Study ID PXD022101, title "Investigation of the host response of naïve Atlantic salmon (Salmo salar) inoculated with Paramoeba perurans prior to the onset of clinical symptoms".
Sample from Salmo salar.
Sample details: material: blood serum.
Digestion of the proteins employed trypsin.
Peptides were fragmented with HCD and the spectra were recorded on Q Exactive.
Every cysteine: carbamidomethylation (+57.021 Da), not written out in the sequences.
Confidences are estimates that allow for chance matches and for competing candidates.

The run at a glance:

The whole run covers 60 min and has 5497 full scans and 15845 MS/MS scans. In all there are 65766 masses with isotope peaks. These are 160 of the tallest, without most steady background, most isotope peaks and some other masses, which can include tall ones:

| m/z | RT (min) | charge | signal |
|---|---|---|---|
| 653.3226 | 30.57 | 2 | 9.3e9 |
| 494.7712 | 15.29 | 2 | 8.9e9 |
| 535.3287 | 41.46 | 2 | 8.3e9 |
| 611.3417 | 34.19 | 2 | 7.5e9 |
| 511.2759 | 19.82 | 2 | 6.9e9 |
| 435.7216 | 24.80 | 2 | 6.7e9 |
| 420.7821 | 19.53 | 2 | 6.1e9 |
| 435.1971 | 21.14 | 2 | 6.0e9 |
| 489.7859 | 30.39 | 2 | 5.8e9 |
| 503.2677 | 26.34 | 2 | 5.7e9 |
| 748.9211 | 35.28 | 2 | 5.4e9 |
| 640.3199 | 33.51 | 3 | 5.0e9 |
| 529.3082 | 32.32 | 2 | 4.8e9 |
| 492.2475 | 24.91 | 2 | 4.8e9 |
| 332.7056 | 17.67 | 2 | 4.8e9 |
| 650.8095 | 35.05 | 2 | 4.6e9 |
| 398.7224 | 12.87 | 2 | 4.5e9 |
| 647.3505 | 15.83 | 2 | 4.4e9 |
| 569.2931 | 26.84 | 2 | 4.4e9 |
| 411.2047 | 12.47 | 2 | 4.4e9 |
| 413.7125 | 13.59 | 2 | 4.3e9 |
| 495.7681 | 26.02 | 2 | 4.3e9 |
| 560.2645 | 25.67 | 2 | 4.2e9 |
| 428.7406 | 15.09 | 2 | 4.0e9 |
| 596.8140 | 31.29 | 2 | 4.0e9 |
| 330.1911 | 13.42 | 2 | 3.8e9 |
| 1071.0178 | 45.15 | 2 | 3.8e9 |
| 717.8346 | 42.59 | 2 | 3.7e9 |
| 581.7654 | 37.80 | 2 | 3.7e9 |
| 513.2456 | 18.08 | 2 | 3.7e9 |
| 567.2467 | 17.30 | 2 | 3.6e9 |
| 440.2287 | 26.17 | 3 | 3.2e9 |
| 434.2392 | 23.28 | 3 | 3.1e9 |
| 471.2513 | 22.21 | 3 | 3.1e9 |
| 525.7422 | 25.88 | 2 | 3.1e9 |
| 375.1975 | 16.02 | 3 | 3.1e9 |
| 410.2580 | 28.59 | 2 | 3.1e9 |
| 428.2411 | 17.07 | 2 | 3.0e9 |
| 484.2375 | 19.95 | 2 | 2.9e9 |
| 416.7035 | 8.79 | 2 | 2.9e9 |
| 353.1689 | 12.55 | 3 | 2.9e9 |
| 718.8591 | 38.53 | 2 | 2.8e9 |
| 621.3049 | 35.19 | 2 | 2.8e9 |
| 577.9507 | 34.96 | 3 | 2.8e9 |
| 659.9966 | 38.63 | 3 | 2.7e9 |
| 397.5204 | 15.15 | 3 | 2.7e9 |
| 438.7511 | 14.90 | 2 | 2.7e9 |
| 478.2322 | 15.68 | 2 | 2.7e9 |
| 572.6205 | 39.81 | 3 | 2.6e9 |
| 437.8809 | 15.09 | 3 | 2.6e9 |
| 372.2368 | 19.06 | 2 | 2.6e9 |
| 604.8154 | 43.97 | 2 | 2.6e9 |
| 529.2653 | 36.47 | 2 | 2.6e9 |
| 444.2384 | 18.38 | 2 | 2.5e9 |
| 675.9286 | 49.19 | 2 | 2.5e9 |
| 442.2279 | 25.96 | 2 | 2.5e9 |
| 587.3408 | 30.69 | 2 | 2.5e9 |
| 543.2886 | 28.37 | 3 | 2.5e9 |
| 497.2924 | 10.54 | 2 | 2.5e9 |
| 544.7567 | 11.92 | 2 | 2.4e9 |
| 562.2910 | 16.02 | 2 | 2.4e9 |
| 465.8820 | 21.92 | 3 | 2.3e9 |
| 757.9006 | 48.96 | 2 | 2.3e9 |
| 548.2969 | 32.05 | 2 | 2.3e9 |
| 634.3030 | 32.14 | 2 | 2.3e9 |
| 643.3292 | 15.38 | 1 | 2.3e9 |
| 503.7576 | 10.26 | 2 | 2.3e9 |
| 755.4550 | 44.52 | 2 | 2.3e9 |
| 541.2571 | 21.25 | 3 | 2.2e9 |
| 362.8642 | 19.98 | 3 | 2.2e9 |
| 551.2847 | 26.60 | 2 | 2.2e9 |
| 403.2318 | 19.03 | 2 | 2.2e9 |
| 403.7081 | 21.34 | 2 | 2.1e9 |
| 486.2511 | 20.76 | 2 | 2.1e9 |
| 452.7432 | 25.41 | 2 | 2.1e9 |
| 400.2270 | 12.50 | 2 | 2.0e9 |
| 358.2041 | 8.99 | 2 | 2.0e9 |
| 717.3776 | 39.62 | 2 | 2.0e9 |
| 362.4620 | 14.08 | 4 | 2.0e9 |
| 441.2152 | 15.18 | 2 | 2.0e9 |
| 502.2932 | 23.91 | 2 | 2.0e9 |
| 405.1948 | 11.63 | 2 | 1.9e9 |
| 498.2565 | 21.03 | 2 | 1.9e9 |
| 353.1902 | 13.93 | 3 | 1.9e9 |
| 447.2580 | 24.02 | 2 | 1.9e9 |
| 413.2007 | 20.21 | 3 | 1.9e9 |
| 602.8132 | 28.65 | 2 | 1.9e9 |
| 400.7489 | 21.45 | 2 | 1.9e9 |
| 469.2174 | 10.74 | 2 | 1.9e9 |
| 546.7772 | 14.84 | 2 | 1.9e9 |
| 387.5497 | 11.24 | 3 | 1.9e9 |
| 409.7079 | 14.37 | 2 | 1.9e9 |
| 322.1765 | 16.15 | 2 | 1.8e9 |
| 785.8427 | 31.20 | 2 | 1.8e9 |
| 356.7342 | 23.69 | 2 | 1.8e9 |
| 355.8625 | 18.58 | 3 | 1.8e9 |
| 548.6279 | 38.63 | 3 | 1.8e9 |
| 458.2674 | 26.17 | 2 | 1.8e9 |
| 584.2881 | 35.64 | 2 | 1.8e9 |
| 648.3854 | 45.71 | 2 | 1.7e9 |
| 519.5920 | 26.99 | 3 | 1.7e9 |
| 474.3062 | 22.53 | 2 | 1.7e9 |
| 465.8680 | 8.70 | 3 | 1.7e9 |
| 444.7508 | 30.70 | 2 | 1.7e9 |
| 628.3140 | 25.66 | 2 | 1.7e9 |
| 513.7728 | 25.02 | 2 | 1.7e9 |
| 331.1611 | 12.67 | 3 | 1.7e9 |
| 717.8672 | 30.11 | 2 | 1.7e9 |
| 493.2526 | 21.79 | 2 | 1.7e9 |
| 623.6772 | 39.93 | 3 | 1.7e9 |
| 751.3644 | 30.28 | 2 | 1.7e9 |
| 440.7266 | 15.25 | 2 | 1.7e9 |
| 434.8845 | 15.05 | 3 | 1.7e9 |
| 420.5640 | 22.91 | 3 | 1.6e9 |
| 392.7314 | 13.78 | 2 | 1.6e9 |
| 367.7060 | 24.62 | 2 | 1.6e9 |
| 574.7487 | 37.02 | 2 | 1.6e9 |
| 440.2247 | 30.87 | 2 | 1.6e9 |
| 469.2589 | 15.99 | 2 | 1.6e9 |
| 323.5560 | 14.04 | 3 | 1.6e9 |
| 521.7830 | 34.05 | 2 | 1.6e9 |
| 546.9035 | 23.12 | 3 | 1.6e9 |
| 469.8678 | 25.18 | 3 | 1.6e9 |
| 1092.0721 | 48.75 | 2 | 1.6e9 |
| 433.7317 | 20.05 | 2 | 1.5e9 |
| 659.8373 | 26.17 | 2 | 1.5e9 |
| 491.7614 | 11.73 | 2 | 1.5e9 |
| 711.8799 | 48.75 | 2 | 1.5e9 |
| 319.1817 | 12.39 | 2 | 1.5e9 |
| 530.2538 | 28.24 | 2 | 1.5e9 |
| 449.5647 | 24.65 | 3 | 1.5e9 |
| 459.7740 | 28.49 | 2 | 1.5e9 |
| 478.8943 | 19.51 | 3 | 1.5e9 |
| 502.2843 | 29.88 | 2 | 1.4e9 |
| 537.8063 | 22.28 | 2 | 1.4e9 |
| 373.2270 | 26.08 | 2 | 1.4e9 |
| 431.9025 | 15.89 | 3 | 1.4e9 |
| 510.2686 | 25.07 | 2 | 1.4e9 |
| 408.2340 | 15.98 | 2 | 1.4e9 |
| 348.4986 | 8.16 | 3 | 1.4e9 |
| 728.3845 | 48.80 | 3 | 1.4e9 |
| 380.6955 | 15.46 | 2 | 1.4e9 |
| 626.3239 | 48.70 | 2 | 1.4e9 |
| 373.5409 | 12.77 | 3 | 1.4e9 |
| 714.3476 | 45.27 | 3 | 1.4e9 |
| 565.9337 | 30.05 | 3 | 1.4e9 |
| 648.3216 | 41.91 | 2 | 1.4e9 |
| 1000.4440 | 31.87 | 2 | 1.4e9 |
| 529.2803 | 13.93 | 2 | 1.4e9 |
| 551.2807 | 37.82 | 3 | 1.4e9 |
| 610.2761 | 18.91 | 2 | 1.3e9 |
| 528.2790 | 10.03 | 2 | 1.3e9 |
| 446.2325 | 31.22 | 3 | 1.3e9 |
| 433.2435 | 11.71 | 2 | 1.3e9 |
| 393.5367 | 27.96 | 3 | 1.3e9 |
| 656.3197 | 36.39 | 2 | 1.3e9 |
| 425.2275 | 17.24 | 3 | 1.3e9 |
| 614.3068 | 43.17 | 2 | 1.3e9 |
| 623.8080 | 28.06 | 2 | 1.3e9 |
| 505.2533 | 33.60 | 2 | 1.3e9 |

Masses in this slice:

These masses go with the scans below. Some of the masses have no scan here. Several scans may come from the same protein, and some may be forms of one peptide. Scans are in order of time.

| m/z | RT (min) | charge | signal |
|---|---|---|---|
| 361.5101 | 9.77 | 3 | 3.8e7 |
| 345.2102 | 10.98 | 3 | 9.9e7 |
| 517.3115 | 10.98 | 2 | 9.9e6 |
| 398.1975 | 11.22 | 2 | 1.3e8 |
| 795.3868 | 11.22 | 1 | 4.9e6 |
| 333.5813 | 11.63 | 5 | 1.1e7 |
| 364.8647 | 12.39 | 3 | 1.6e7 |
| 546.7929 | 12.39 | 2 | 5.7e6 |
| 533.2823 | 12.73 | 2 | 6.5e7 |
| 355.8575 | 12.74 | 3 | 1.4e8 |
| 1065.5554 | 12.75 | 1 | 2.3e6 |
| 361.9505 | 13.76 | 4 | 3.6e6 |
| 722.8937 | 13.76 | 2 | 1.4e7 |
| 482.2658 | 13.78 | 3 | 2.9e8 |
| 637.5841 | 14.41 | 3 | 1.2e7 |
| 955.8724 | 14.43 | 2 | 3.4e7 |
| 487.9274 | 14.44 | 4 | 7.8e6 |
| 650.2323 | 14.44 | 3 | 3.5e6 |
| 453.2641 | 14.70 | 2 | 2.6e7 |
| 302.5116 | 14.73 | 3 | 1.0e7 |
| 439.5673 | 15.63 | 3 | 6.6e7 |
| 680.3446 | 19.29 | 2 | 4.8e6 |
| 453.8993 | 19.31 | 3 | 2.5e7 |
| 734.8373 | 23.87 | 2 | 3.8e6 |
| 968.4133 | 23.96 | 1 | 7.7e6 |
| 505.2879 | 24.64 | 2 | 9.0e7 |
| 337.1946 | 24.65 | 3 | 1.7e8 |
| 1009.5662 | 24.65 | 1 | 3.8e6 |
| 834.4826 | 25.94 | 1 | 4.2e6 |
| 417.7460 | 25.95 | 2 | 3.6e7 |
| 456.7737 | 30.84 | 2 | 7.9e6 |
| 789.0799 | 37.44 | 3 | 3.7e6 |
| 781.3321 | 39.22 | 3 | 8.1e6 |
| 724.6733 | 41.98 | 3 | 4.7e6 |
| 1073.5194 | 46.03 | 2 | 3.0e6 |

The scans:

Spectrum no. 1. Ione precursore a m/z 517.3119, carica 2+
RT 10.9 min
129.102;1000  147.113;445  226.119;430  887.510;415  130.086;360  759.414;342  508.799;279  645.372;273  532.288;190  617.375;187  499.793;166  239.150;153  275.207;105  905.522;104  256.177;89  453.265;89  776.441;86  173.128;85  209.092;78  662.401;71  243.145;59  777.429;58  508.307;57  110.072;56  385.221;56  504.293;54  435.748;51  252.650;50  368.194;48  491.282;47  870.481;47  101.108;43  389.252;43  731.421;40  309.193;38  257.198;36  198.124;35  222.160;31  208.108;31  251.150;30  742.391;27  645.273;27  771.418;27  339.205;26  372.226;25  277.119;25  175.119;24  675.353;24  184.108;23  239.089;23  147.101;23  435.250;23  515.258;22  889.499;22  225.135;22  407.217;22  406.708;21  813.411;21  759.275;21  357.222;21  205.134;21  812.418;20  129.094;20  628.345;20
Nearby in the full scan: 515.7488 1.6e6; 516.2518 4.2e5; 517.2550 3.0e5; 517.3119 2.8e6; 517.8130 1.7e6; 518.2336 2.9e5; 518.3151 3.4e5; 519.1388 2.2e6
Labelled peaks:
147.113 → y1 +K
275.207 → y2 +K
389.252 → y3 +N
256.177 → b2 +VR
385.221 → b3 +E
532.288 → b4 +F
645.372 → b5 +L
759.414 → b6 +N
887.510 → b7 +K
129.102 → y1-H2O
130.086 → y1-NH3
257.198 → y2-H2O
372.226 → y3-NH3
239.150 → b2-NH3
368.194 → b3-NH3
515.258 → b4-NH3
628.345 → b5-NH3
742.391 → b6-NH3
870.481 → b7-NH3
435.250 → b7-H2O 2+
435.748 → b7-NH3 2+
357.222 → a3
504.293 → a4
617.375 → a5
731.421 → a6
508.307 → precursor-H2O 2+
508.799 → precursor-NH3 2+
243.145 → int NK
277.119 → int EF
101.108 → immonium K
Suggested sequence: VREFLNKK (very high, 99%)
From: EGF-like domain-containing protein (LOC106606371, A0A1S3S0Q1)

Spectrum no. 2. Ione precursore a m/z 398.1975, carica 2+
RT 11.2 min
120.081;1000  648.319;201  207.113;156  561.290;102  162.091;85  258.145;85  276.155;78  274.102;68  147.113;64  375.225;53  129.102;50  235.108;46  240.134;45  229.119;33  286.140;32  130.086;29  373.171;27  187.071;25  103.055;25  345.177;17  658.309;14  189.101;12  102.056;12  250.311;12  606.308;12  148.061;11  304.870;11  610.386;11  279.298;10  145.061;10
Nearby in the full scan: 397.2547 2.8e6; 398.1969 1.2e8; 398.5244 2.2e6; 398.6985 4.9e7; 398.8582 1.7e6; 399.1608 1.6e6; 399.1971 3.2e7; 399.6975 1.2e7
Labelled peaks:
147.113 → y1 +K
276.155 → y2 +E
375.225 → y3 +V
561.290 → y5 +GE
648.319 → y6 +S
235.108 → b2 +FS
129.102 → y1-H2O
130.086 → y1-NH3
258.145 → y2-H2O
207.113 → a2
145.061 → int SG
187.071 → int GE
229.119 → int EV
274.102 → int SGE
286.140 → int GEV
373.171 → int SGEV
102.056 → immonium E
120.081 → immonium F
Suggested sequence: FSGEVEK (very high, 99%)
From: EGF-like domain-containing protein (LOC106606371, A0A1S3S0Q1)

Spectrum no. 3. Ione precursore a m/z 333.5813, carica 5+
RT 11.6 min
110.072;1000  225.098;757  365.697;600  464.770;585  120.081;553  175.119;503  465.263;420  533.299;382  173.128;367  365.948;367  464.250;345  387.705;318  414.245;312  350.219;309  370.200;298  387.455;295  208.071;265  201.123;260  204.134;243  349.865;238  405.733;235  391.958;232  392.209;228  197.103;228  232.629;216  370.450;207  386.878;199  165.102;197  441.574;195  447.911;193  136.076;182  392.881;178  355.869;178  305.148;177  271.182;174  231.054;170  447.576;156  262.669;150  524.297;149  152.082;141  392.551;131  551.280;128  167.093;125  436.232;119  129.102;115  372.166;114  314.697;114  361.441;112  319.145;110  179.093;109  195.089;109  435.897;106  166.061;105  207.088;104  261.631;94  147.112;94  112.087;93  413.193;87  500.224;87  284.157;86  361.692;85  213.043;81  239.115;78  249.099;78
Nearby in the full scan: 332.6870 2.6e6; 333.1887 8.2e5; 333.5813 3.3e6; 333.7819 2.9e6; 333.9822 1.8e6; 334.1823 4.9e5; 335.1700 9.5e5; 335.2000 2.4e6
Labelled peaks: no assignments
Suggested sequence: no confident match

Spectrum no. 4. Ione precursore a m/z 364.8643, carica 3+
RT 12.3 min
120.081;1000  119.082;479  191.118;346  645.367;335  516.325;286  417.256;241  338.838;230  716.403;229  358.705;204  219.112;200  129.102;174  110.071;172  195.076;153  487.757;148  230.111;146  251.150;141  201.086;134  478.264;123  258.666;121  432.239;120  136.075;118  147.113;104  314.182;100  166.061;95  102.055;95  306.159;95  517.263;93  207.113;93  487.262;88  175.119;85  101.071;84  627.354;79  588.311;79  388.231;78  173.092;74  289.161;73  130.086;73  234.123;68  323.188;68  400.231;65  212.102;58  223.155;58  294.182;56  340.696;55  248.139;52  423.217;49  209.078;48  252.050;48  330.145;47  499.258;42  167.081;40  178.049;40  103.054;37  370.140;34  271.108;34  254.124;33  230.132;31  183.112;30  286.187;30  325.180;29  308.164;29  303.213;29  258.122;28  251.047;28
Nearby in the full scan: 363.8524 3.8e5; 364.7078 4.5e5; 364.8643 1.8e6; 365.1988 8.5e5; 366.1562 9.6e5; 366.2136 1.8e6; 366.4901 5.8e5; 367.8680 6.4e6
Labelled peaks:
147.113 → y1 +K
303.213 → y2 +R
417.256 → y3 +N
516.325 → y4 +V
258.666 → y4 2+
645.367 → y5 +E
323.188 → y5 2+
716.403 → y6 +A
358.705 → y6 2+
432.239 → y7 2+ +F
230.111 → b2 +TQ
129.102 → y1-H2O
130.086 → y1-NH3
286.187 → y2-NH3
400.231 → y3-NH3
627.354 → y5-H2O
314.182 → y5-H2O 2+
487.262 → y8-H2O 2+
487.757 → y8-NH3 2+
212.102 → b2-H2O
173.092 → int AE-CO
191.118 → int FA-CO
201.086 → int AE
219.112 → int FA
499.258 → int EVNR
101.071 → immonium Q
102.055 → immonium E
120.081 → immonium F
Suggested sequence: TQFAEVNRK (very high, 99%)
From: EGF-like domain-containing protein (LOC106606371, A0A1S3S0Q1)

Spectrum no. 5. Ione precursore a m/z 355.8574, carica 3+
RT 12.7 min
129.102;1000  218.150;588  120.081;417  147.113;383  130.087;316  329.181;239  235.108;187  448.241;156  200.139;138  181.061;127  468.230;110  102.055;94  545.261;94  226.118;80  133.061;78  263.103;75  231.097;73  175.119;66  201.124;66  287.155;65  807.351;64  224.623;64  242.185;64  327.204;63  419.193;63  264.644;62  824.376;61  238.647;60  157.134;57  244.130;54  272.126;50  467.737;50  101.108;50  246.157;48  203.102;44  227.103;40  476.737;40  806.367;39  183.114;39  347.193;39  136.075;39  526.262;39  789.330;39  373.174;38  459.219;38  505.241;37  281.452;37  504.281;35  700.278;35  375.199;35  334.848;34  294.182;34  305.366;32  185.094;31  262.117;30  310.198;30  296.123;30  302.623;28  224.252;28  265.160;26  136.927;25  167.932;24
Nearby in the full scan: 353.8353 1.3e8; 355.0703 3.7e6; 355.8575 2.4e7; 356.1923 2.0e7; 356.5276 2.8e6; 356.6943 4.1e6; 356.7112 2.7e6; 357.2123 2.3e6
Labelled peaks:
147.113 → y1 +K
218.150 → y2 +A
347.193 → y3 +E
448.241 → y4 +T
224.623 → y4 2+
824.376 → y7 +DFN
476.737 → y8 2+ +K
242.185 → b2 +LK
504.281 → b4 +DF
129.102 → y1-H2O
130.087 → y1-NH3
200.139 → y2-H2O
201.124 → y2-NH3
329.181 → y3-H2O
545.261 → y5-NH3
806.367 → y7-H2O
807.351 → y7-NH3
467.737 → y8-H2O 2+
468.230 → y8-NH3 2+
244.130 → b4-NH3 2+
203.102 → int TE-CO
231.097 → int TE
235.108 → int DF-CO
262.117 → int FN
263.103 → int DF
505.241 → int KDFN
101.108 → immonium K
102.055 → immonium E
120.081 → immonium F
Suggested sequence: LKDFNTEAK (very high, 99%)
From: EGF-like domain-containing protein (LOC106606371, A0A1S3S0Q1)

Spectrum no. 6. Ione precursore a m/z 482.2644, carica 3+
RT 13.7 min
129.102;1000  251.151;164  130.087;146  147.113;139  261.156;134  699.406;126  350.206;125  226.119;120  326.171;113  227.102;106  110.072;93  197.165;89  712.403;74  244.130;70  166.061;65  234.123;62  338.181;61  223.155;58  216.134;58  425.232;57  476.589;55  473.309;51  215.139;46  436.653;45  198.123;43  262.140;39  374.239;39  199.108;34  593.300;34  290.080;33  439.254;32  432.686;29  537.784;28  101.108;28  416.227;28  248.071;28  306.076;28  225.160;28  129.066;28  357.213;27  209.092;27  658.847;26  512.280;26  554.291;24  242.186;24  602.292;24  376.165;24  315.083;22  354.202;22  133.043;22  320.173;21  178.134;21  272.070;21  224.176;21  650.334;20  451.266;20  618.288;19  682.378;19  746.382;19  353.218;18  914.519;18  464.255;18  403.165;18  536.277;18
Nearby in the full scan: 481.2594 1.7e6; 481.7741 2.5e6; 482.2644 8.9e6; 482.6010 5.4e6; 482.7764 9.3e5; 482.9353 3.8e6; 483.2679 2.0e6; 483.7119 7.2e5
Labelled peaks:
147.113 → y1 +K
261.156 → y2 +N
374.239 → y3 +L
473.309 → y4 +V
699.406 → y6 +PE
350.206 → y6 2+
914.519 → y8 +SK
537.784 → y9 2+ +C
658.847 → y11 2+ +IE
242.186 → b2 +KI
618.288 → b5 +ECS
746.382 → b6 +K
536.277 → b9 2+ +PEV
129.102 → y1-H2O
130.087 → y1-NH3
244.130 → y2-NH3
357.213 → y3-NH3
682.378 → y6-NH3
593.300 → y10-H2O 2+
650.334 → y11-NH3 2+
224.176 → b2-H2O
225.160 → b2-NH3
353.218 → b3-H2O
354.202 → b3-NH3
101.108 → a1
476.589 → precursor-NH3 3+
326.171 → int PEV
376.165 → int CSK
403.165 → int IEC
439.254 → int PEVL
133.043 → immonium C(cam)
Suggested sequence: KIECSKPEVLNK (very high, 99%)
From: EGF-like domain-containing protein (LOC106606371, A0A1S3S0Q1)

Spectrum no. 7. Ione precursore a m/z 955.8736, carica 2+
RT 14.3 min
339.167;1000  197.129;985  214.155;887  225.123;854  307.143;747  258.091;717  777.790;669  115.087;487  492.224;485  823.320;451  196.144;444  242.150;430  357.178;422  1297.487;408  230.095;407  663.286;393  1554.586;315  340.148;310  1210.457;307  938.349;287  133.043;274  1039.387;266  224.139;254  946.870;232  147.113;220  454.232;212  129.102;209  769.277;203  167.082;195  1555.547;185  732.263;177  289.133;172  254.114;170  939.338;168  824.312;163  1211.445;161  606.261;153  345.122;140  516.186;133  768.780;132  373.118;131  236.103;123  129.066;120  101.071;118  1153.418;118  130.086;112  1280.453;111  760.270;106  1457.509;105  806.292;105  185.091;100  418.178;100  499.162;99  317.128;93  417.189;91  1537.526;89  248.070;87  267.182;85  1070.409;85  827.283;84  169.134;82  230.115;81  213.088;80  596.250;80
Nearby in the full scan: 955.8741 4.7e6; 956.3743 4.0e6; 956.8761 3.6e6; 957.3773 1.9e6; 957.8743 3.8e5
Labelled peaks:
147.113 → y1 +K
307.143 → y2 +C
492.224 → y4 +GQ
606.261 → y5 +N
663.286 → y6 +G
823.320 → y7 +C
938.349 → y8 +D
1039.387 → y9 +T
1210.457 → y11 +GN
1297.487 → y12 +S
1457.509 → y13 +C
1554.586 → y14 +P
777.790 → y14 2+
242.150 → b2 +QL
357.178 → b3 +D
454.232 → b4 +P
129.102 → y1-H2O
130.086 → y1-NH3
289.133 → y2-H2O
417.189 → y3-H2O
418.178 → y3-NH3
806.292 → y7-NH3
1280.453 → y12-NH3
768.780 → y14-H2O 2+
769.277 → y14-NH3 2+
224.139 → b2-H2O
225.123 → b2-NH3
339.167 → b3-H2O
340.148 → b3-NH3
596.250 → b5-H2O
1070.409 → b10-H2O
101.071 → a1
214.155 → a2
946.870 → precursor-H2O 2+
185.091 → int DP-CO
213.088 → int DP
230.095 → int PC-CO
248.070 → int CS
258.091 → int PC
345.122 → int PCS
373.118 → int DPC
516.186 → int PCSGN
133.043 → immonium C(cam)
Suggested sequence: QLDPCSGNTDCGNGQCK (very high, 99%)
From: EGF-like domain-containing protein (LOC106606371, A0A1S3S0Q1)

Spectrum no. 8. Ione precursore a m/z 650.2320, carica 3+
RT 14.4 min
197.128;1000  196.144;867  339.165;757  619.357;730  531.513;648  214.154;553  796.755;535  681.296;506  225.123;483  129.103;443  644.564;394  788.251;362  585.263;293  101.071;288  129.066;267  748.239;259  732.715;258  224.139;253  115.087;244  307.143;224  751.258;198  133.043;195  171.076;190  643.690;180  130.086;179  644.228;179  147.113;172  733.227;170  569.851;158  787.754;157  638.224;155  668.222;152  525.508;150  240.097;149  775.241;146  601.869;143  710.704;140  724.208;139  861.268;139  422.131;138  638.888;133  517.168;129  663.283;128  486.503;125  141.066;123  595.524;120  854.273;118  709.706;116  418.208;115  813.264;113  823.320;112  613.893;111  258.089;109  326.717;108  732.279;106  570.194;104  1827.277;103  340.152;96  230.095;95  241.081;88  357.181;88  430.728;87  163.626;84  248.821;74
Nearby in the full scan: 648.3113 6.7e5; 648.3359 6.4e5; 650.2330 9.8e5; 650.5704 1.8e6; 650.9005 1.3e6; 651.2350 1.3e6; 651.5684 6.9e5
Compared with scan 7, this peptide measures about 37.94 Da heavier. Recurring here: scan 7's b3, y1, y2, y6 and y7. Moved by the same mass, divided by the ion's charge: that scan's y14 2+ to 796.755.
Labelled peaks:
147.113 → y1 +K
307.143 → y2 +C
663.283 → y6
823.320 → y7 +C
668.222 → y12 2+
748.239 → y13 2+ +C
796.755 → y14 2+ +P
531.513 → y14 3+
854.273 → y15 2+ +D
569.851 → y15 3+
357.181 → b3 +QLD
129.103 → y1-H2O
130.086 → y1-NH3
787.754 → y14-H2O 2+
788.251 → y14-NH3 2+
224.139 → b2-H2O
225.123 → b2-NH3
339.165 → b3-H2O
340.152 → b3-NH3
101.071 → a1
214.154 → a2
644.228 → precursor-H2O 3+
644.564 → precursor-NH3 3+
133.043 → immonium C(cam)
Suggested sequence: QLDPCSGNTDCGNGQCK with a calcium ion in place of two protons (+37.947 Da) (unlocalised) (high, 90%)
From: EGF-like domain-containing protein (LOC106606371, A0A1S3S0Q1)

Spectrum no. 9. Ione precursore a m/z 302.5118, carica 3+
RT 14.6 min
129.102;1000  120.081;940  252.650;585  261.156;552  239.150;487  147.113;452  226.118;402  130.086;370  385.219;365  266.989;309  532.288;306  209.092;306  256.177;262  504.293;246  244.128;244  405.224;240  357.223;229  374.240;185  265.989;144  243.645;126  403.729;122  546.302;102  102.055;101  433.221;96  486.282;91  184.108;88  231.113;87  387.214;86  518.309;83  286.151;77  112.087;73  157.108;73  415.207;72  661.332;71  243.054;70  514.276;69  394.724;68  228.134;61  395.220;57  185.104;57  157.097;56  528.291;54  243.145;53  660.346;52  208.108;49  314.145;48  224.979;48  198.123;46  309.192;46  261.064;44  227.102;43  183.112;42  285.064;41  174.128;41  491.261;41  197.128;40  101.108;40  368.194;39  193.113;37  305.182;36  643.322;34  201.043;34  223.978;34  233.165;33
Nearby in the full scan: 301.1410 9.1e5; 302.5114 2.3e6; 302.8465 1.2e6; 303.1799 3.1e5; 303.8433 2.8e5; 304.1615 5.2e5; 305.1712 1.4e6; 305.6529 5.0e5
Against scan 1, the neutral mass is about 128.10 Da lighter. The peaks in common include scan 1's b2, b3, b4 and y1. Shifted by that mass: scan 1's y3 to 261.156 (y2 here).
Labelled peaks:
147.113 → y1 +K
261.156 → y2 +N
374.240 → y3 +L
403.729 → y6 2+ +REF
256.177 → b2 +VR
385.219 → b3 +E
193.113 → b3 2+
532.288 → b4 +F
129.102 → y1-H2O
130.086 → y1-NH3
243.145 → y2-H2O
244.128 → y2-NH3
394.724 → y6-H2O 2+
395.220 → y6-NH3 2+
239.150 → b2-NH3
120.081 → b2-NH3 2+
368.194 → b3-NH3
184.108 → b3-H2O 2+
514.276 → b4-H2O
357.223 → a3
504.293 → a4
228.134 → int LN
286.151 → int RE
415.207 → int REF-H2O
433.221 → int REF
546.302 → int REFL
101.108 → immonium K
102.055 → immonium E
112.087 → immonium R-NH3
Suggested sequence: VREFLNK (very high, 99%)
From: EGF-like domain-containing protein (LOC106606371, A0A1S3S0Q1)

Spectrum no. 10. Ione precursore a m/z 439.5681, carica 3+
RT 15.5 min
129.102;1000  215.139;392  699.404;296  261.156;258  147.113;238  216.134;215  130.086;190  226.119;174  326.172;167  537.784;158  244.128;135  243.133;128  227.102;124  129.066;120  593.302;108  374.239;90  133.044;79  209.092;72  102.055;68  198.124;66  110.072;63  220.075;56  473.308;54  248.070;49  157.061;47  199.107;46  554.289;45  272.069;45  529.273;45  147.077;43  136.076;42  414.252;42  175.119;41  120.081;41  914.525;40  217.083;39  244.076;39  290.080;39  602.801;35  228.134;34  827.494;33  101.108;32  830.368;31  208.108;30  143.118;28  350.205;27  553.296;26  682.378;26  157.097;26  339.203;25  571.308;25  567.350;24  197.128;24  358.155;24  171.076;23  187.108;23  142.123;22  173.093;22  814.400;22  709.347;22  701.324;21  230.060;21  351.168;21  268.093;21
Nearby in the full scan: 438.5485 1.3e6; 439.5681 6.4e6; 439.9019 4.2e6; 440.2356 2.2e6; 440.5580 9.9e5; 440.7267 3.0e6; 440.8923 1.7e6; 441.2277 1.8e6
Compared with scan 6, the neutral mass is about 128.09 Da lighter. Recurring here: scan 6's y1, y2, y3, y4, y6, y6 2+, y8 and y9 2+.
Labelled peaks:
147.113 → y1 +K
261.156 → y2 +N
374.239 → y3 +L
473.308 → y4 +V
699.404 → y6 +PE
350.205 → y6 2+
827.494 → y7 +K
414.252 → y7 2+
914.525 → y8 +S
537.784 → y9 2+ +C
243.133 → b2 +IE
129.102 → y1-H2O
130.086 → y1-NH3
244.128 → y2-NH3
682.378 → y6-NH3
529.273 → y9-NH3 2+
593.302 → y10-H2O 2+
215.139 → a2
198.124 → int SK-H2O
199.107 → int PE-CO
209.092 → int PE-H2O
216.134 → int SK
220.075 → int CS-CO
227.102 → int PE
228.134 → int LN
230.060 → int CS-H2O
248.070 → int CS
272.069 → int EC-H2O
290.080 → int EC
326.172 → int PEV
553.296 → int PEVLN
101.108 → immonium K
102.055 → immonium E
133.044 → immonium C(cam)
Suggested sequence: IECSKPEVLNK (very high, 99%)
From: EGF-like domain-containing protein (LOC106606371, A0A1S3S0Q1)

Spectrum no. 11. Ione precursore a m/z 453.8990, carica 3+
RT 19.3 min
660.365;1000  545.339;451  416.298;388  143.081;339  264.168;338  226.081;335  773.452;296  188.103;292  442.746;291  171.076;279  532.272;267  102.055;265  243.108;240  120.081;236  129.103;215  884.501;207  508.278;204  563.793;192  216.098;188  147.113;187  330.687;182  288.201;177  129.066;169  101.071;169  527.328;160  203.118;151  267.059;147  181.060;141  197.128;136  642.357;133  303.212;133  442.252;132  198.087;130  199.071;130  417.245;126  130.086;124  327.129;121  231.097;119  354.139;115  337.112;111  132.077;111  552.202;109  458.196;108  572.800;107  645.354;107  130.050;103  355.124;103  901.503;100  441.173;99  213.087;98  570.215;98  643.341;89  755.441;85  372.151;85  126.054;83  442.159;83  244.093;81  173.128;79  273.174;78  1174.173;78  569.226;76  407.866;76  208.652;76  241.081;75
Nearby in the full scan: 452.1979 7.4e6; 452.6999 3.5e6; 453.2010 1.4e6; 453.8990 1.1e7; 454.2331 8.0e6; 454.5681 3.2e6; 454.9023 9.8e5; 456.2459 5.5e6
Labelled peaks:
147.113 → y1 +K
303.212 → y2 +R
416.298 → y3 +L
208.652 → y3 2+
545.339 → y4 +E
273.174 → y4 2+
660.365 → y5 +D
330.687 → y5 2+
773.452 → y6 +L
901.503 → y7 +Q
508.278 → y8 2+ +N
572.800 → y9 2+ +E
216.098 → b2 +NT
129.103 → y1-H2O
130.086 → y1-NH3
527.328 → y4-H2O
264.168 → y4-H2O 2+
642.357 → y5-H2O
643.341 → y5-NH3
755.441 → y6-H2O
442.252 → y7-H2O 2+
442.746 → y7-NH3 2+
563.793 → y9-H2O 2+
198.087 → b2-H2O
199.071 → b2-NH3
327.129 → b3-H2O
441.173 → b4-H2O
442.159 → b4-NH3
569.226 → b5-H2O
570.215 → b5-NH3
188.103 → a2
213.087 → int TE-H2O
226.081 → int EN-H2O
231.097 → int TE
243.108 → int NQ
244.093 → int EN
354.139 → int ENQ-H2O
372.151 → int ENQ
101.071 → immonium Q
102.055 → immonium E
Suggested sequence: NTENQLDELRK (very high, 99%)
From: Complement C1q-like protein 2 (LOC106585649, A0A1S3PIR5)

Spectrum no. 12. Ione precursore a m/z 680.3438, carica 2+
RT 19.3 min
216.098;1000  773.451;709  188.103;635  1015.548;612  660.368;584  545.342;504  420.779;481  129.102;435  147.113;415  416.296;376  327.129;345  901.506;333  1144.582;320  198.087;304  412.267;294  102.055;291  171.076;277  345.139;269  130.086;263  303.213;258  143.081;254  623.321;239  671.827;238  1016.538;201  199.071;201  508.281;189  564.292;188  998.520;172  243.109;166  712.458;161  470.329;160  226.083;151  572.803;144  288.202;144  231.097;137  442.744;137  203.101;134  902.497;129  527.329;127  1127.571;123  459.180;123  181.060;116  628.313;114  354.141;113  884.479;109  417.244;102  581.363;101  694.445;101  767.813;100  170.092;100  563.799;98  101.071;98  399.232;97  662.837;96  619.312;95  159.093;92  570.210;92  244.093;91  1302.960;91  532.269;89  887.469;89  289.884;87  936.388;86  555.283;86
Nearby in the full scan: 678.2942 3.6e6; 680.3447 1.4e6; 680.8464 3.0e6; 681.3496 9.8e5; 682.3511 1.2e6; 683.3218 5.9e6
The same neutral mass as scan 11, in a different charge state and at about the same time. Shared peaks include scan 11's y2, y3, y4, y5, y6, y7, y8 2+ and y9 2+.
Labelled peaks:
147.113 → y1 +K
303.213 → y2 +R
416.296 → y3 +L
545.342 → y4 +E
660.368 → y5 +D
773.451 → y6 +L
901.506 → y7 +Q
1015.548 → y8 +N
508.281 → y8 2+
1144.582 → y9 +E
572.803 → y9 2+
623.321 → y10 2+ +T
216.098 → b2 +NT
345.139 → b3 +E
459.180 → b4 +N
129.102 → y1-H2O
130.086 → y1-NH3
527.329 → y4-H2O
884.479 → y7-NH3
442.744 → y7-NH3 2+
998.520 → y8-NH3
1127.571 → y9-NH3
563.799 → y9-H2O 2+
564.292 → y9-NH3 2+
198.087 → b2-H2O
199.071 → b2-NH3
327.129 → b3-H2O
570.210 → b5-NH3
188.103 → a2
671.827 → precursor-NH3 2+
203.101 → int TE-CO
226.083 → int EN-H2O
231.097 → int TE
243.109 → int NQ
244.093 → int EN
399.232 → int ELR
101.071 → immonium Q
102.055 → immonium E
Suggested sequence: NTENQLDELRK (very high, 99%)
From: Complement C1q-like protein 2 (LOC106585649, A0A1S3PIR5)

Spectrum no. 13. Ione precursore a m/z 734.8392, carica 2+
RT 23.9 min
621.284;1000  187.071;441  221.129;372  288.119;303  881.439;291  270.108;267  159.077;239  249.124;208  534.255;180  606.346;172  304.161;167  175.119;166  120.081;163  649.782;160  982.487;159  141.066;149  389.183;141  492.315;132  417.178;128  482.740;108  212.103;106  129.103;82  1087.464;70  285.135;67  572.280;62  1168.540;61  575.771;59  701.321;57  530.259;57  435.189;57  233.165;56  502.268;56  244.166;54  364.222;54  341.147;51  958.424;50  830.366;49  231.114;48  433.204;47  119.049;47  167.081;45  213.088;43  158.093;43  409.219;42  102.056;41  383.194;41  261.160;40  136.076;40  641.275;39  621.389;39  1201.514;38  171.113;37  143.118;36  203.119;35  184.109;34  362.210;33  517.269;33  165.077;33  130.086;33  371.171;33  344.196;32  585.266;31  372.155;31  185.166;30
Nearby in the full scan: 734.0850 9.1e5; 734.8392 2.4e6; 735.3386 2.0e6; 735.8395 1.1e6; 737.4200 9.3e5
Labelled peaks:
175.119 → y1 +R
409.219 → y3 +FS
572.280 → y4 +Y
701.321 → y5 +E
830.366 → y6 +E
958.424 → y7 +Q
1087.464 → y8 +E
1201.514 → y9 +N
649.782 → y10 2+ +P
171.113 → b2 +VA
158.093 → y1-NH3
641.275 → y10-NH3 2+
143.118 → a2
102.056 → immonium E
120.081 → immonium F
136.076 → immonium Y
Suggested sequence: VAPNEQEEYFSR (high, 90%)
From: Phosphatidylcholine-sterol acyltransferase (LOC106586453, A0A1S3PNN7)

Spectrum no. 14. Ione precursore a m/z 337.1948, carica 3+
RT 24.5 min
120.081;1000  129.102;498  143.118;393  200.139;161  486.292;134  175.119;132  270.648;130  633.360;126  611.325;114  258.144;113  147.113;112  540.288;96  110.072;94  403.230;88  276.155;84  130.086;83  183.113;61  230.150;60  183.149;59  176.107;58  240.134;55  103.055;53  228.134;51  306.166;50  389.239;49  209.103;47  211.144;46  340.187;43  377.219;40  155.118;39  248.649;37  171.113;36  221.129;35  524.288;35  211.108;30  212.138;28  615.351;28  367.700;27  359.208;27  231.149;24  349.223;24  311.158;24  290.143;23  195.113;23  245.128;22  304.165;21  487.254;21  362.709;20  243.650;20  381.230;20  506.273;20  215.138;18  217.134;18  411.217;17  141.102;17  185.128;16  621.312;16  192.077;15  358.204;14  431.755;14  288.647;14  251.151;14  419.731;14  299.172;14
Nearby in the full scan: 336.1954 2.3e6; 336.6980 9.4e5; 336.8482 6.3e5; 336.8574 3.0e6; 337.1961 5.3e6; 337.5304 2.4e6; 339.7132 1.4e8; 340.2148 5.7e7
Labelled peaks:
147.113 → y1 +K
276.155 → y2 +E
389.239 → y3 +L
486.292 → y4 +P
243.650 → y4 2+
633.360 → y5 +F
381.230 → y6 2+ +K
431.755 → y7 2+ +T
377.219 → b3 +FTK
524.288 → b4 +F
129.102 → y1-H2O
130.086 → y1-NH3
258.144 → y2-H2O
615.351 → y5-H2O
359.208 → b3-H2O
506.273 → b4-H2O
221.129 → a2
349.223 → a3
183.149 → int PL-CO
211.144 → int PL
212.138 → int TK-H2O
217.134 → int FP-CO
230.150 → int TK
245.128 → int FP
340.187 → int PLE
487.254 → int FPLE
120.081 → immonium F
Suggested sequence: FTKFPLEK (very high, 99%)
From: EGF-like domain-containing protein (LOC106606371, A0A1S3S0Q1)

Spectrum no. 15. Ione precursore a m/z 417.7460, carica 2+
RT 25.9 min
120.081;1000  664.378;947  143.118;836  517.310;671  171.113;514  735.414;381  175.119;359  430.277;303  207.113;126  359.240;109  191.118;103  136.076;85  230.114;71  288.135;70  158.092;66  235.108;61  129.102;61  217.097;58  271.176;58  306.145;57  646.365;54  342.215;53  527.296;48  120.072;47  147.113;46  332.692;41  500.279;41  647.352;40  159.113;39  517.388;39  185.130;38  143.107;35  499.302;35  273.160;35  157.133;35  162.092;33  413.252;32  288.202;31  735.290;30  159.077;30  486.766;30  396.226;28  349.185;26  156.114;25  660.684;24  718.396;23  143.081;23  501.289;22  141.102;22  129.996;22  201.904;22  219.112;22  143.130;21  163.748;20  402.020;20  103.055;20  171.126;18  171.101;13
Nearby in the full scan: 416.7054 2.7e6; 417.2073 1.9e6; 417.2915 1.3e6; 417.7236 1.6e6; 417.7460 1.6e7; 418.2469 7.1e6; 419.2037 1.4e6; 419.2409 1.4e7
Labelled peaks:
175.119 → y1 +R
288.202 → y2 +L
359.240 → y3 +A
430.277 → y4 +A
517.310 → y5 +S
664.378 → y6 +F
332.692 → y6 2+
735.414 → y7 +A
171.113 → b2 +VA
158.092 → y1-NH3
271.176 → y2-NH3
342.215 → y3-NH3
413.252 → y4-NH3
499.302 → y5-H2O
500.279 → y5-NH3
646.365 → y6-H2O
647.352 → y6-NH3
718.396 → y7-NH3
143.118 → a2
143.081 → int AA
157.133 → int AL-CO
159.077 → int SA
185.130 → int AL
191.118 → int AF-CO
207.113 → int FS-CO
217.097 → int FS-H2O
219.112 → int AF
230.114 → int SAA
235.108 → int FS
288.135 → int AFS-H2O
306.145 → int AFS
120.081 → immonium F
Suggested sequence: VAFSAALR (very high, 99%)
From: Complement C1q-like protein 2 (LOC106585649, A0A1S3PIR5)

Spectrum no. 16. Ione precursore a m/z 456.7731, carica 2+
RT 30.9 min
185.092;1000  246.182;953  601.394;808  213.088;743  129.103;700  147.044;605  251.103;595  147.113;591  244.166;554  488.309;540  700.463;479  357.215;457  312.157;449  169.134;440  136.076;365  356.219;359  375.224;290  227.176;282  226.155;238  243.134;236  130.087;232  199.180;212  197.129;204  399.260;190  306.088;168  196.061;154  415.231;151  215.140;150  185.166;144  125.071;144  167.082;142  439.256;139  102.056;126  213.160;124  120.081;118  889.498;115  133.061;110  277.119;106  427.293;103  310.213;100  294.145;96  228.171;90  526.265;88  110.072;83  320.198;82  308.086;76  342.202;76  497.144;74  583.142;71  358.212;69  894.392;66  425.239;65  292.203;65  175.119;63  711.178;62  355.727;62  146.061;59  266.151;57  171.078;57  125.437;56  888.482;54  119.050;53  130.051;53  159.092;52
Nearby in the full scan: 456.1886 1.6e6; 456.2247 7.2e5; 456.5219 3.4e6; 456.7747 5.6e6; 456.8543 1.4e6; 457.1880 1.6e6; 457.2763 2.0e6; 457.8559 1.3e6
Labelled peaks:
147.113 → y1 +K
246.182 → y2 +V
375.224 → y3 +E
488.309 → y4 +I
601.394 → y5 +L
700.463 → y6 +V
399.260 → y7 2+ +P
213.088 → b2 +DP
312.157 → b3 +V
425.239 → b4 +L
129.103 → y1-H2O
130.087 → y1-NH3
228.171 → y2-H2O
357.215 → y3-H2O
294.145 → b3-H2O
185.092 → a2
169.134 → int PV-CO
185.166 → int VL-CO
197.129 → int PV
199.180 → int LI-CO
213.160 → int VL
215.140 → int IE-CO
227.176 → int LI
243.134 → int IE
310.213 → int PVL
342.202 → int IEV
356.219 → int LIE
102.056 → immonium E
Suggested sequence: DPVLIEVK (very high, 99%)
From: EGF-like domain-containing protein (LOC106606371, A0A1S3S0Q1)

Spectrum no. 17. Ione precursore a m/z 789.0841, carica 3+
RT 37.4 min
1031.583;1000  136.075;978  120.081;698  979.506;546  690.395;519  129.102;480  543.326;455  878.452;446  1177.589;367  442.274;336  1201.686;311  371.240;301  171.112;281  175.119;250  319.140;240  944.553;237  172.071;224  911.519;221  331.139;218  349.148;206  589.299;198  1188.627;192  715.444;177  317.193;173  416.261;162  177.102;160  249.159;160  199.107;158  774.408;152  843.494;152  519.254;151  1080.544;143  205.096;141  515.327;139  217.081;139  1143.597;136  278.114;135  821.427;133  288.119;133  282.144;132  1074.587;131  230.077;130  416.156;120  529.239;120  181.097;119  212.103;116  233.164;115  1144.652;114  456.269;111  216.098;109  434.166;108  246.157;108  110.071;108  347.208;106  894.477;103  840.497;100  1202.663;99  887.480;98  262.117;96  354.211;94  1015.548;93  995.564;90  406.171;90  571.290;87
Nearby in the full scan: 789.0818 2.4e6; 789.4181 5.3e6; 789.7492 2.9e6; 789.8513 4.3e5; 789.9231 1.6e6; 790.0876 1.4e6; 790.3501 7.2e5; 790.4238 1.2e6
Labelled peaks:
175.119 → y1 +R
371.240 → y3 +PV
442.274 → y4 +A
543.326 → y5 +T
690.395 → y6 +F
821.427 → y7 +M
878.452 → y8 +G
979.506 → y9 +T
1080.544 → y10 +T
1177.589 → y11 +P
589.299 → y11 2+
840.497 → b8
911.519 → b9 +A
456.269 → b9 2+
1074.587 → b10 +Y
1188.627 → b11 +N
354.211 → y3-NH3
171.112 → int IG
172.071 → int GN
181.097 → int PT-H2O
199.107 → int PT
212.103 → int NP
216.098 → int TN
278.114 → int YN
349.148 → int NAY
406.171 → int GNAY
120.081 → immonium F
136.075 → immonium Y
Suggested sequence: KVITNIGNAYNPTTGMFTAPVR (very high, 99%)
From: Complement C1q-like protein 2 (LOC106585649, A0A1S3PIR5)

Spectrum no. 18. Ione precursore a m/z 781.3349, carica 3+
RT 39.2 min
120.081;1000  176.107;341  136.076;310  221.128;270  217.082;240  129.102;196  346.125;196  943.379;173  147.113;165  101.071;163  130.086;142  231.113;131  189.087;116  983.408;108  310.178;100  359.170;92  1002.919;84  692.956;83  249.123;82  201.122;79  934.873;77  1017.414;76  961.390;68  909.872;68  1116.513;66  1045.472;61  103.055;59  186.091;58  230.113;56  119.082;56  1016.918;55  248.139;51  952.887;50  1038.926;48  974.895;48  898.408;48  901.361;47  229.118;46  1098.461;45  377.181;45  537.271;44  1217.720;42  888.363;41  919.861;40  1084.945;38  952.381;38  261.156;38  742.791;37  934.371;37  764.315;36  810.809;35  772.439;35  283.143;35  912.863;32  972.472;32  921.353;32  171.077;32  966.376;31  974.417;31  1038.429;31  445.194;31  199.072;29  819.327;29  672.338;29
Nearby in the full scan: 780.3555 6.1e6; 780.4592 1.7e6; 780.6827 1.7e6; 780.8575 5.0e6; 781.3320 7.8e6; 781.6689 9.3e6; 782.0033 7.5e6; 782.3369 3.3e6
Labelled peaks:
147.113 → y1 +K
310.178 → y2 +Y
672.338 → y5 +TNF
972.472 → y8 +NSV
909.872 → y15 2+
983.408 → y16 2+ +F
249.123 → b2 +FT
377.181 → b3 +Q
129.102 → y1-H2O
130.086 → y1-NH3
819.327 → y14-H2O 2+
901.361 → y15-NH3 2+
974.417 → y16-H2O 2+
974.895 → y16-NH3 2+
1038.429 → y17-H2O 2+
1038.926 → y17-NH3 2+
231.113 → b2-H2O
359.170 → b3-H2O
221.128 → a2
201.122 → int VT
230.113 → int TQ
101.071 → immonium Q
120.081 → immonium F
136.076 → immonium Y
Suggested sequence: FTQFYENTATENSVTNFYK + a calcium ion in place of two protons (+37.947 Da) (site open) (low, 40%)
From: EGF-like domain-containing protein (LOC106606371, A0A1S3S0Q1), if the peptide is right

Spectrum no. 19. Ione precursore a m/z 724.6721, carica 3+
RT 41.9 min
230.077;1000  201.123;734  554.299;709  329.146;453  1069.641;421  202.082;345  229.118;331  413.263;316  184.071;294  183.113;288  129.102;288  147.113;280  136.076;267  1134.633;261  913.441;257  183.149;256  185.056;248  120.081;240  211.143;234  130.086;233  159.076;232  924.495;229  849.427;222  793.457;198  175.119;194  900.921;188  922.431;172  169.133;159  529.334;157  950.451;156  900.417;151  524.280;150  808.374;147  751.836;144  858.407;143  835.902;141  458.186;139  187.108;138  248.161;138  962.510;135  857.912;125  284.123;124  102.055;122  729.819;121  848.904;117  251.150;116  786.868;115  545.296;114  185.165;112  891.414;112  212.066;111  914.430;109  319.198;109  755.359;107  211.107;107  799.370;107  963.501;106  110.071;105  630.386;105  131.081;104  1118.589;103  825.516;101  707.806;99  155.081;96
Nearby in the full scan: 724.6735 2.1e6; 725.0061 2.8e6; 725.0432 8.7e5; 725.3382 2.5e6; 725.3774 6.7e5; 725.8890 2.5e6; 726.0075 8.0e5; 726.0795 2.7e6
Labelled peaks:
147.113 → y1 +K
248.161 → y2 +T
319.198 → y3 +A
529.334 → y5 +PL
630.386 → y6 +T
751.836 → y14 2+
808.374 → y15 2+ +I
857.912 → y16 2+ +V
922.431 → y17 2+ +E
230.077 → b2 +ND
329.146 → b3 +V
458.186 → b4 +E
129.102 → y1-H2O
130.086 → y1-NH3
799.370 → y15-H2O 2+
848.904 → y16-H2O 2+
913.441 → y17-H2O 2+
212.066 → b2-H2O
202.082 → a2
102.055 → immonium E
858.407 → y16 2+ 13C
Suggested sequence: NDVEVIGTSESLEMTPLATK with a calcium ion in place of two protons (+37.947 Da); the site is not settled (high, 90%)
From: EGF-like domain-containing protein (LOC106606371, A0A1S3S0Q1)

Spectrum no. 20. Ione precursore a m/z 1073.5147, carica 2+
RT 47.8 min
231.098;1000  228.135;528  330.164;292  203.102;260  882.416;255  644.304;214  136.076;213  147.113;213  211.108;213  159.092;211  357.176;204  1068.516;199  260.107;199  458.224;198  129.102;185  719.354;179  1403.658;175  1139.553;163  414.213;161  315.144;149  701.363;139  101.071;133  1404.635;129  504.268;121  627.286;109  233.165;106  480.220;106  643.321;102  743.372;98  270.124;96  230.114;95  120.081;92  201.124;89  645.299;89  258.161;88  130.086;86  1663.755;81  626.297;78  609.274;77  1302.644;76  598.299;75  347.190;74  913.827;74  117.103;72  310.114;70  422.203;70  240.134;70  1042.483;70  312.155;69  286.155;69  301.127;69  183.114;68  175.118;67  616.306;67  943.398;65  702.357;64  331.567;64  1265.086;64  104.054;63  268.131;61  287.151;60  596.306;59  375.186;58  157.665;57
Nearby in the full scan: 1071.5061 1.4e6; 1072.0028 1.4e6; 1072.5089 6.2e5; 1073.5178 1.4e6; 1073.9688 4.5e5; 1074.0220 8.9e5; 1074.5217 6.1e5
Labelled peaks:
147.113 → y1 +K
504.268 → y4 +DEL
719.354 → y6 +SQ
882.416 → y7 +Y
1068.516 → y9 +SV
1139.553 → y10 +A
1302.644 → y11 +Y
1403.658 → y12 +T
231.098 → b2 +TE
330.164 → b3 +V
458.224 → b4 +Q
644.304 → b5 +W
743.372 → b6 +V
129.102 → y1-H2O
130.086 → y1-NH3
312.155 → b3-H2O
626.297 → b5-H2O
627.286 → b5-NH3
203.102 → a2
616.306 → a5
183.114 → int VT-H2O
201.124 → int VT
228.135 → int VQ
258.161 → int WV-CO
286.155 → int WV
287.151 → int QW-CO
315.144 → int QW
357.176 → int EVQ
414.213 → int VQW
101.071 → immonium Q
136.076 → immonium Y
159.092 → immonium W
Suggested sequence: TEVQWVTYASVYSQDELK (high, 90%)
From: EGF-like domain-containing protein (LOC106606371, A0A1S3S0Q1)

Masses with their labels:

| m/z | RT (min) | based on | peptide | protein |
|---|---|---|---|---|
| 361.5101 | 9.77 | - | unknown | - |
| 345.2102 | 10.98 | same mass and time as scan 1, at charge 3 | VREFLNKK | EGF-like domain-containing protein (A0A1S3S0Q1) |
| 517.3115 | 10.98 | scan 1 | VREFLNKK | EGF-like domain-containing protein (A0A1S3S0Q1) |
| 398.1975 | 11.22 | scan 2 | FSGEVEK | EGF-like domain-containing protein (A0A1S3S0Q1) |
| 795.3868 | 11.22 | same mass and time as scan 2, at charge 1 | FSGEVEK | EGF-like domain-containing protein (A0A1S3S0Q1) |
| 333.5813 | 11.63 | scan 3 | unknown | - |
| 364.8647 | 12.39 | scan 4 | TQFAEVNRK | EGF-like domain-containing protein (A0A1S3S0Q1) |
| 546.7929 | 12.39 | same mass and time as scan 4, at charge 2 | TQFAEVNRK | EGF-like domain-containing protein (A0A1S3S0Q1) |
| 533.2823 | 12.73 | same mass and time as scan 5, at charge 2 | LKDFNTEAK | EGF-like domain-containing protein (A0A1S3S0Q1) |
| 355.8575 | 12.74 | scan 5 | LKDFNTEAK | EGF-like domain-containing protein (A0A1S3S0Q1) |
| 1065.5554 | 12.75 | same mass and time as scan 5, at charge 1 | LKDFNTEAK | EGF-like domain-containing protein (A0A1S3S0Q1) |
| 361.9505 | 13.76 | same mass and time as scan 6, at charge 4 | KIECSKPEVLNK | EGF-like domain-containing protein (A0A1S3S0Q1) |
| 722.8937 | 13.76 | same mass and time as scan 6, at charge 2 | KIECSKPEVLNK | EGF-like domain-containing protein (A0A1S3S0Q1) |
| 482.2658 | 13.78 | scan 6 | KIECSKPEVLNK | EGF-like domain-containing protein (A0A1S3S0Q1) |
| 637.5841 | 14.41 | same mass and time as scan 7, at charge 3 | QLDPCSGNTDCGNGQCK | EGF-like domain-containing protein (A0A1S3S0Q1) |
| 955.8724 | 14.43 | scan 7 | QLDPCSGNTDCGNGQCK | EGF-like domain-containing protein (A0A1S3S0Q1) |
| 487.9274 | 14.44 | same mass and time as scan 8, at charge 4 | QLDPCSGNTDCGNGQCK and a calcium ion in place of two protons (+37.947 Da), position not fixed by the fragments | EGF-like domain-containing protein (A0A1S3S0Q1) |
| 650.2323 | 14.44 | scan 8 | QLDPCSGNTDCGNGQCK with a calcium ion in place of two protons (+37.947 Da) (unlocalised) | EGF-like domain-containing protein (A0A1S3S0Q1) |
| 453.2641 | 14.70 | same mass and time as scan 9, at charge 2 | VREFLNK | EGF-like domain-containing protein (A0A1S3S0Q1) |
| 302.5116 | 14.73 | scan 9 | VREFLNK | EGF-like domain-containing protein (A0A1S3S0Q1) |
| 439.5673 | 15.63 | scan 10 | IECSKPEVLNK | EGF-like domain-containing protein (A0A1S3S0Q1) |
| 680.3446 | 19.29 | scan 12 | NTENQLDELRK | Complement C1q-like protein 2 (A0A1S3PIR5) |
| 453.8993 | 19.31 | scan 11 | NTENQLDELRK | Complement C1q-like protein 2 (A0A1S3PIR5) |
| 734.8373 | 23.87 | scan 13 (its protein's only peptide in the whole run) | VAPNEQEEYFSR | Phosphatidylcholine-sterol acyltransferase (A0A1S3PNN7) (rests on one peptide) |
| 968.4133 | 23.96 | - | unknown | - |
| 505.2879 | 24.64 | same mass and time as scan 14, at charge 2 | FTKFPLEK | EGF-like domain-containing protein (A0A1S3S0Q1) |
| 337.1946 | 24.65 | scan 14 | FTKFPLEK | EGF-like domain-containing protein (A0A1S3S0Q1) |
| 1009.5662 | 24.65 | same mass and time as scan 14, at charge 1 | FTKFPLEK | EGF-like domain-containing protein (A0A1S3S0Q1) |
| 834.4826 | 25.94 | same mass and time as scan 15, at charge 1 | VAFSAALR | Complement C1q-like protein 2 (A0A1S3PIR5) |
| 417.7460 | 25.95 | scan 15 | VAFSAALR | Complement C1q-like protein 2 (A0A1S3PIR5) |
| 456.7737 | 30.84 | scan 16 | DPVLIEVK | EGF-like domain-containing protein (A0A1S3S0Q1) |
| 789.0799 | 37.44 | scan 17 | KVITNIGNAYNPTTGMFTAPVR | Complement C1q-like protein 2 (A0A1S3PIR5) |
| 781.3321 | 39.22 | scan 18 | FTQFYENTATENSVTNFYK, carrying a calcium ion in place of two protons (+37.947 Da) at an undetermined site (only a guess) | EGF-like domain-containing protein (A0A1S3S0Q1), if the peptide is right |
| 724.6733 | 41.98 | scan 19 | NDVEVIGTSESLEMTPLATK with a calcium ion in place of two protons (+37.947 Da); the site is not settled | EGF-like domain-containing protein (A0A1S3S0Q1) |
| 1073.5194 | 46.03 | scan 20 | TEVQWVTYASVYSQDELK | EGF-like domain-containing protein (A0A1S3S0Q1) |

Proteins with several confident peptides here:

- Scans 1, 2, 4, 5, 6, 7, 8, 9, 10, 14, 16, 19 and 20: 12 peptides of EGF-like domain-containing protein (LOC106606371, A0A1S3S0Q1). These scans cover residues 96-112, 125-142, 212-218, 243-251, 283-310, 334-341, 370-381 and 445-461 of its 512 residues. Scan 18 may belong here too.
- Scans 11, 12, 15 and 17: 3 peptides of Complement C1q-like protein 2 (LOC106585649, A0A1S3PIR5). These scans cover residues 92-102, 110-117 and 138-159 of its 246 residues.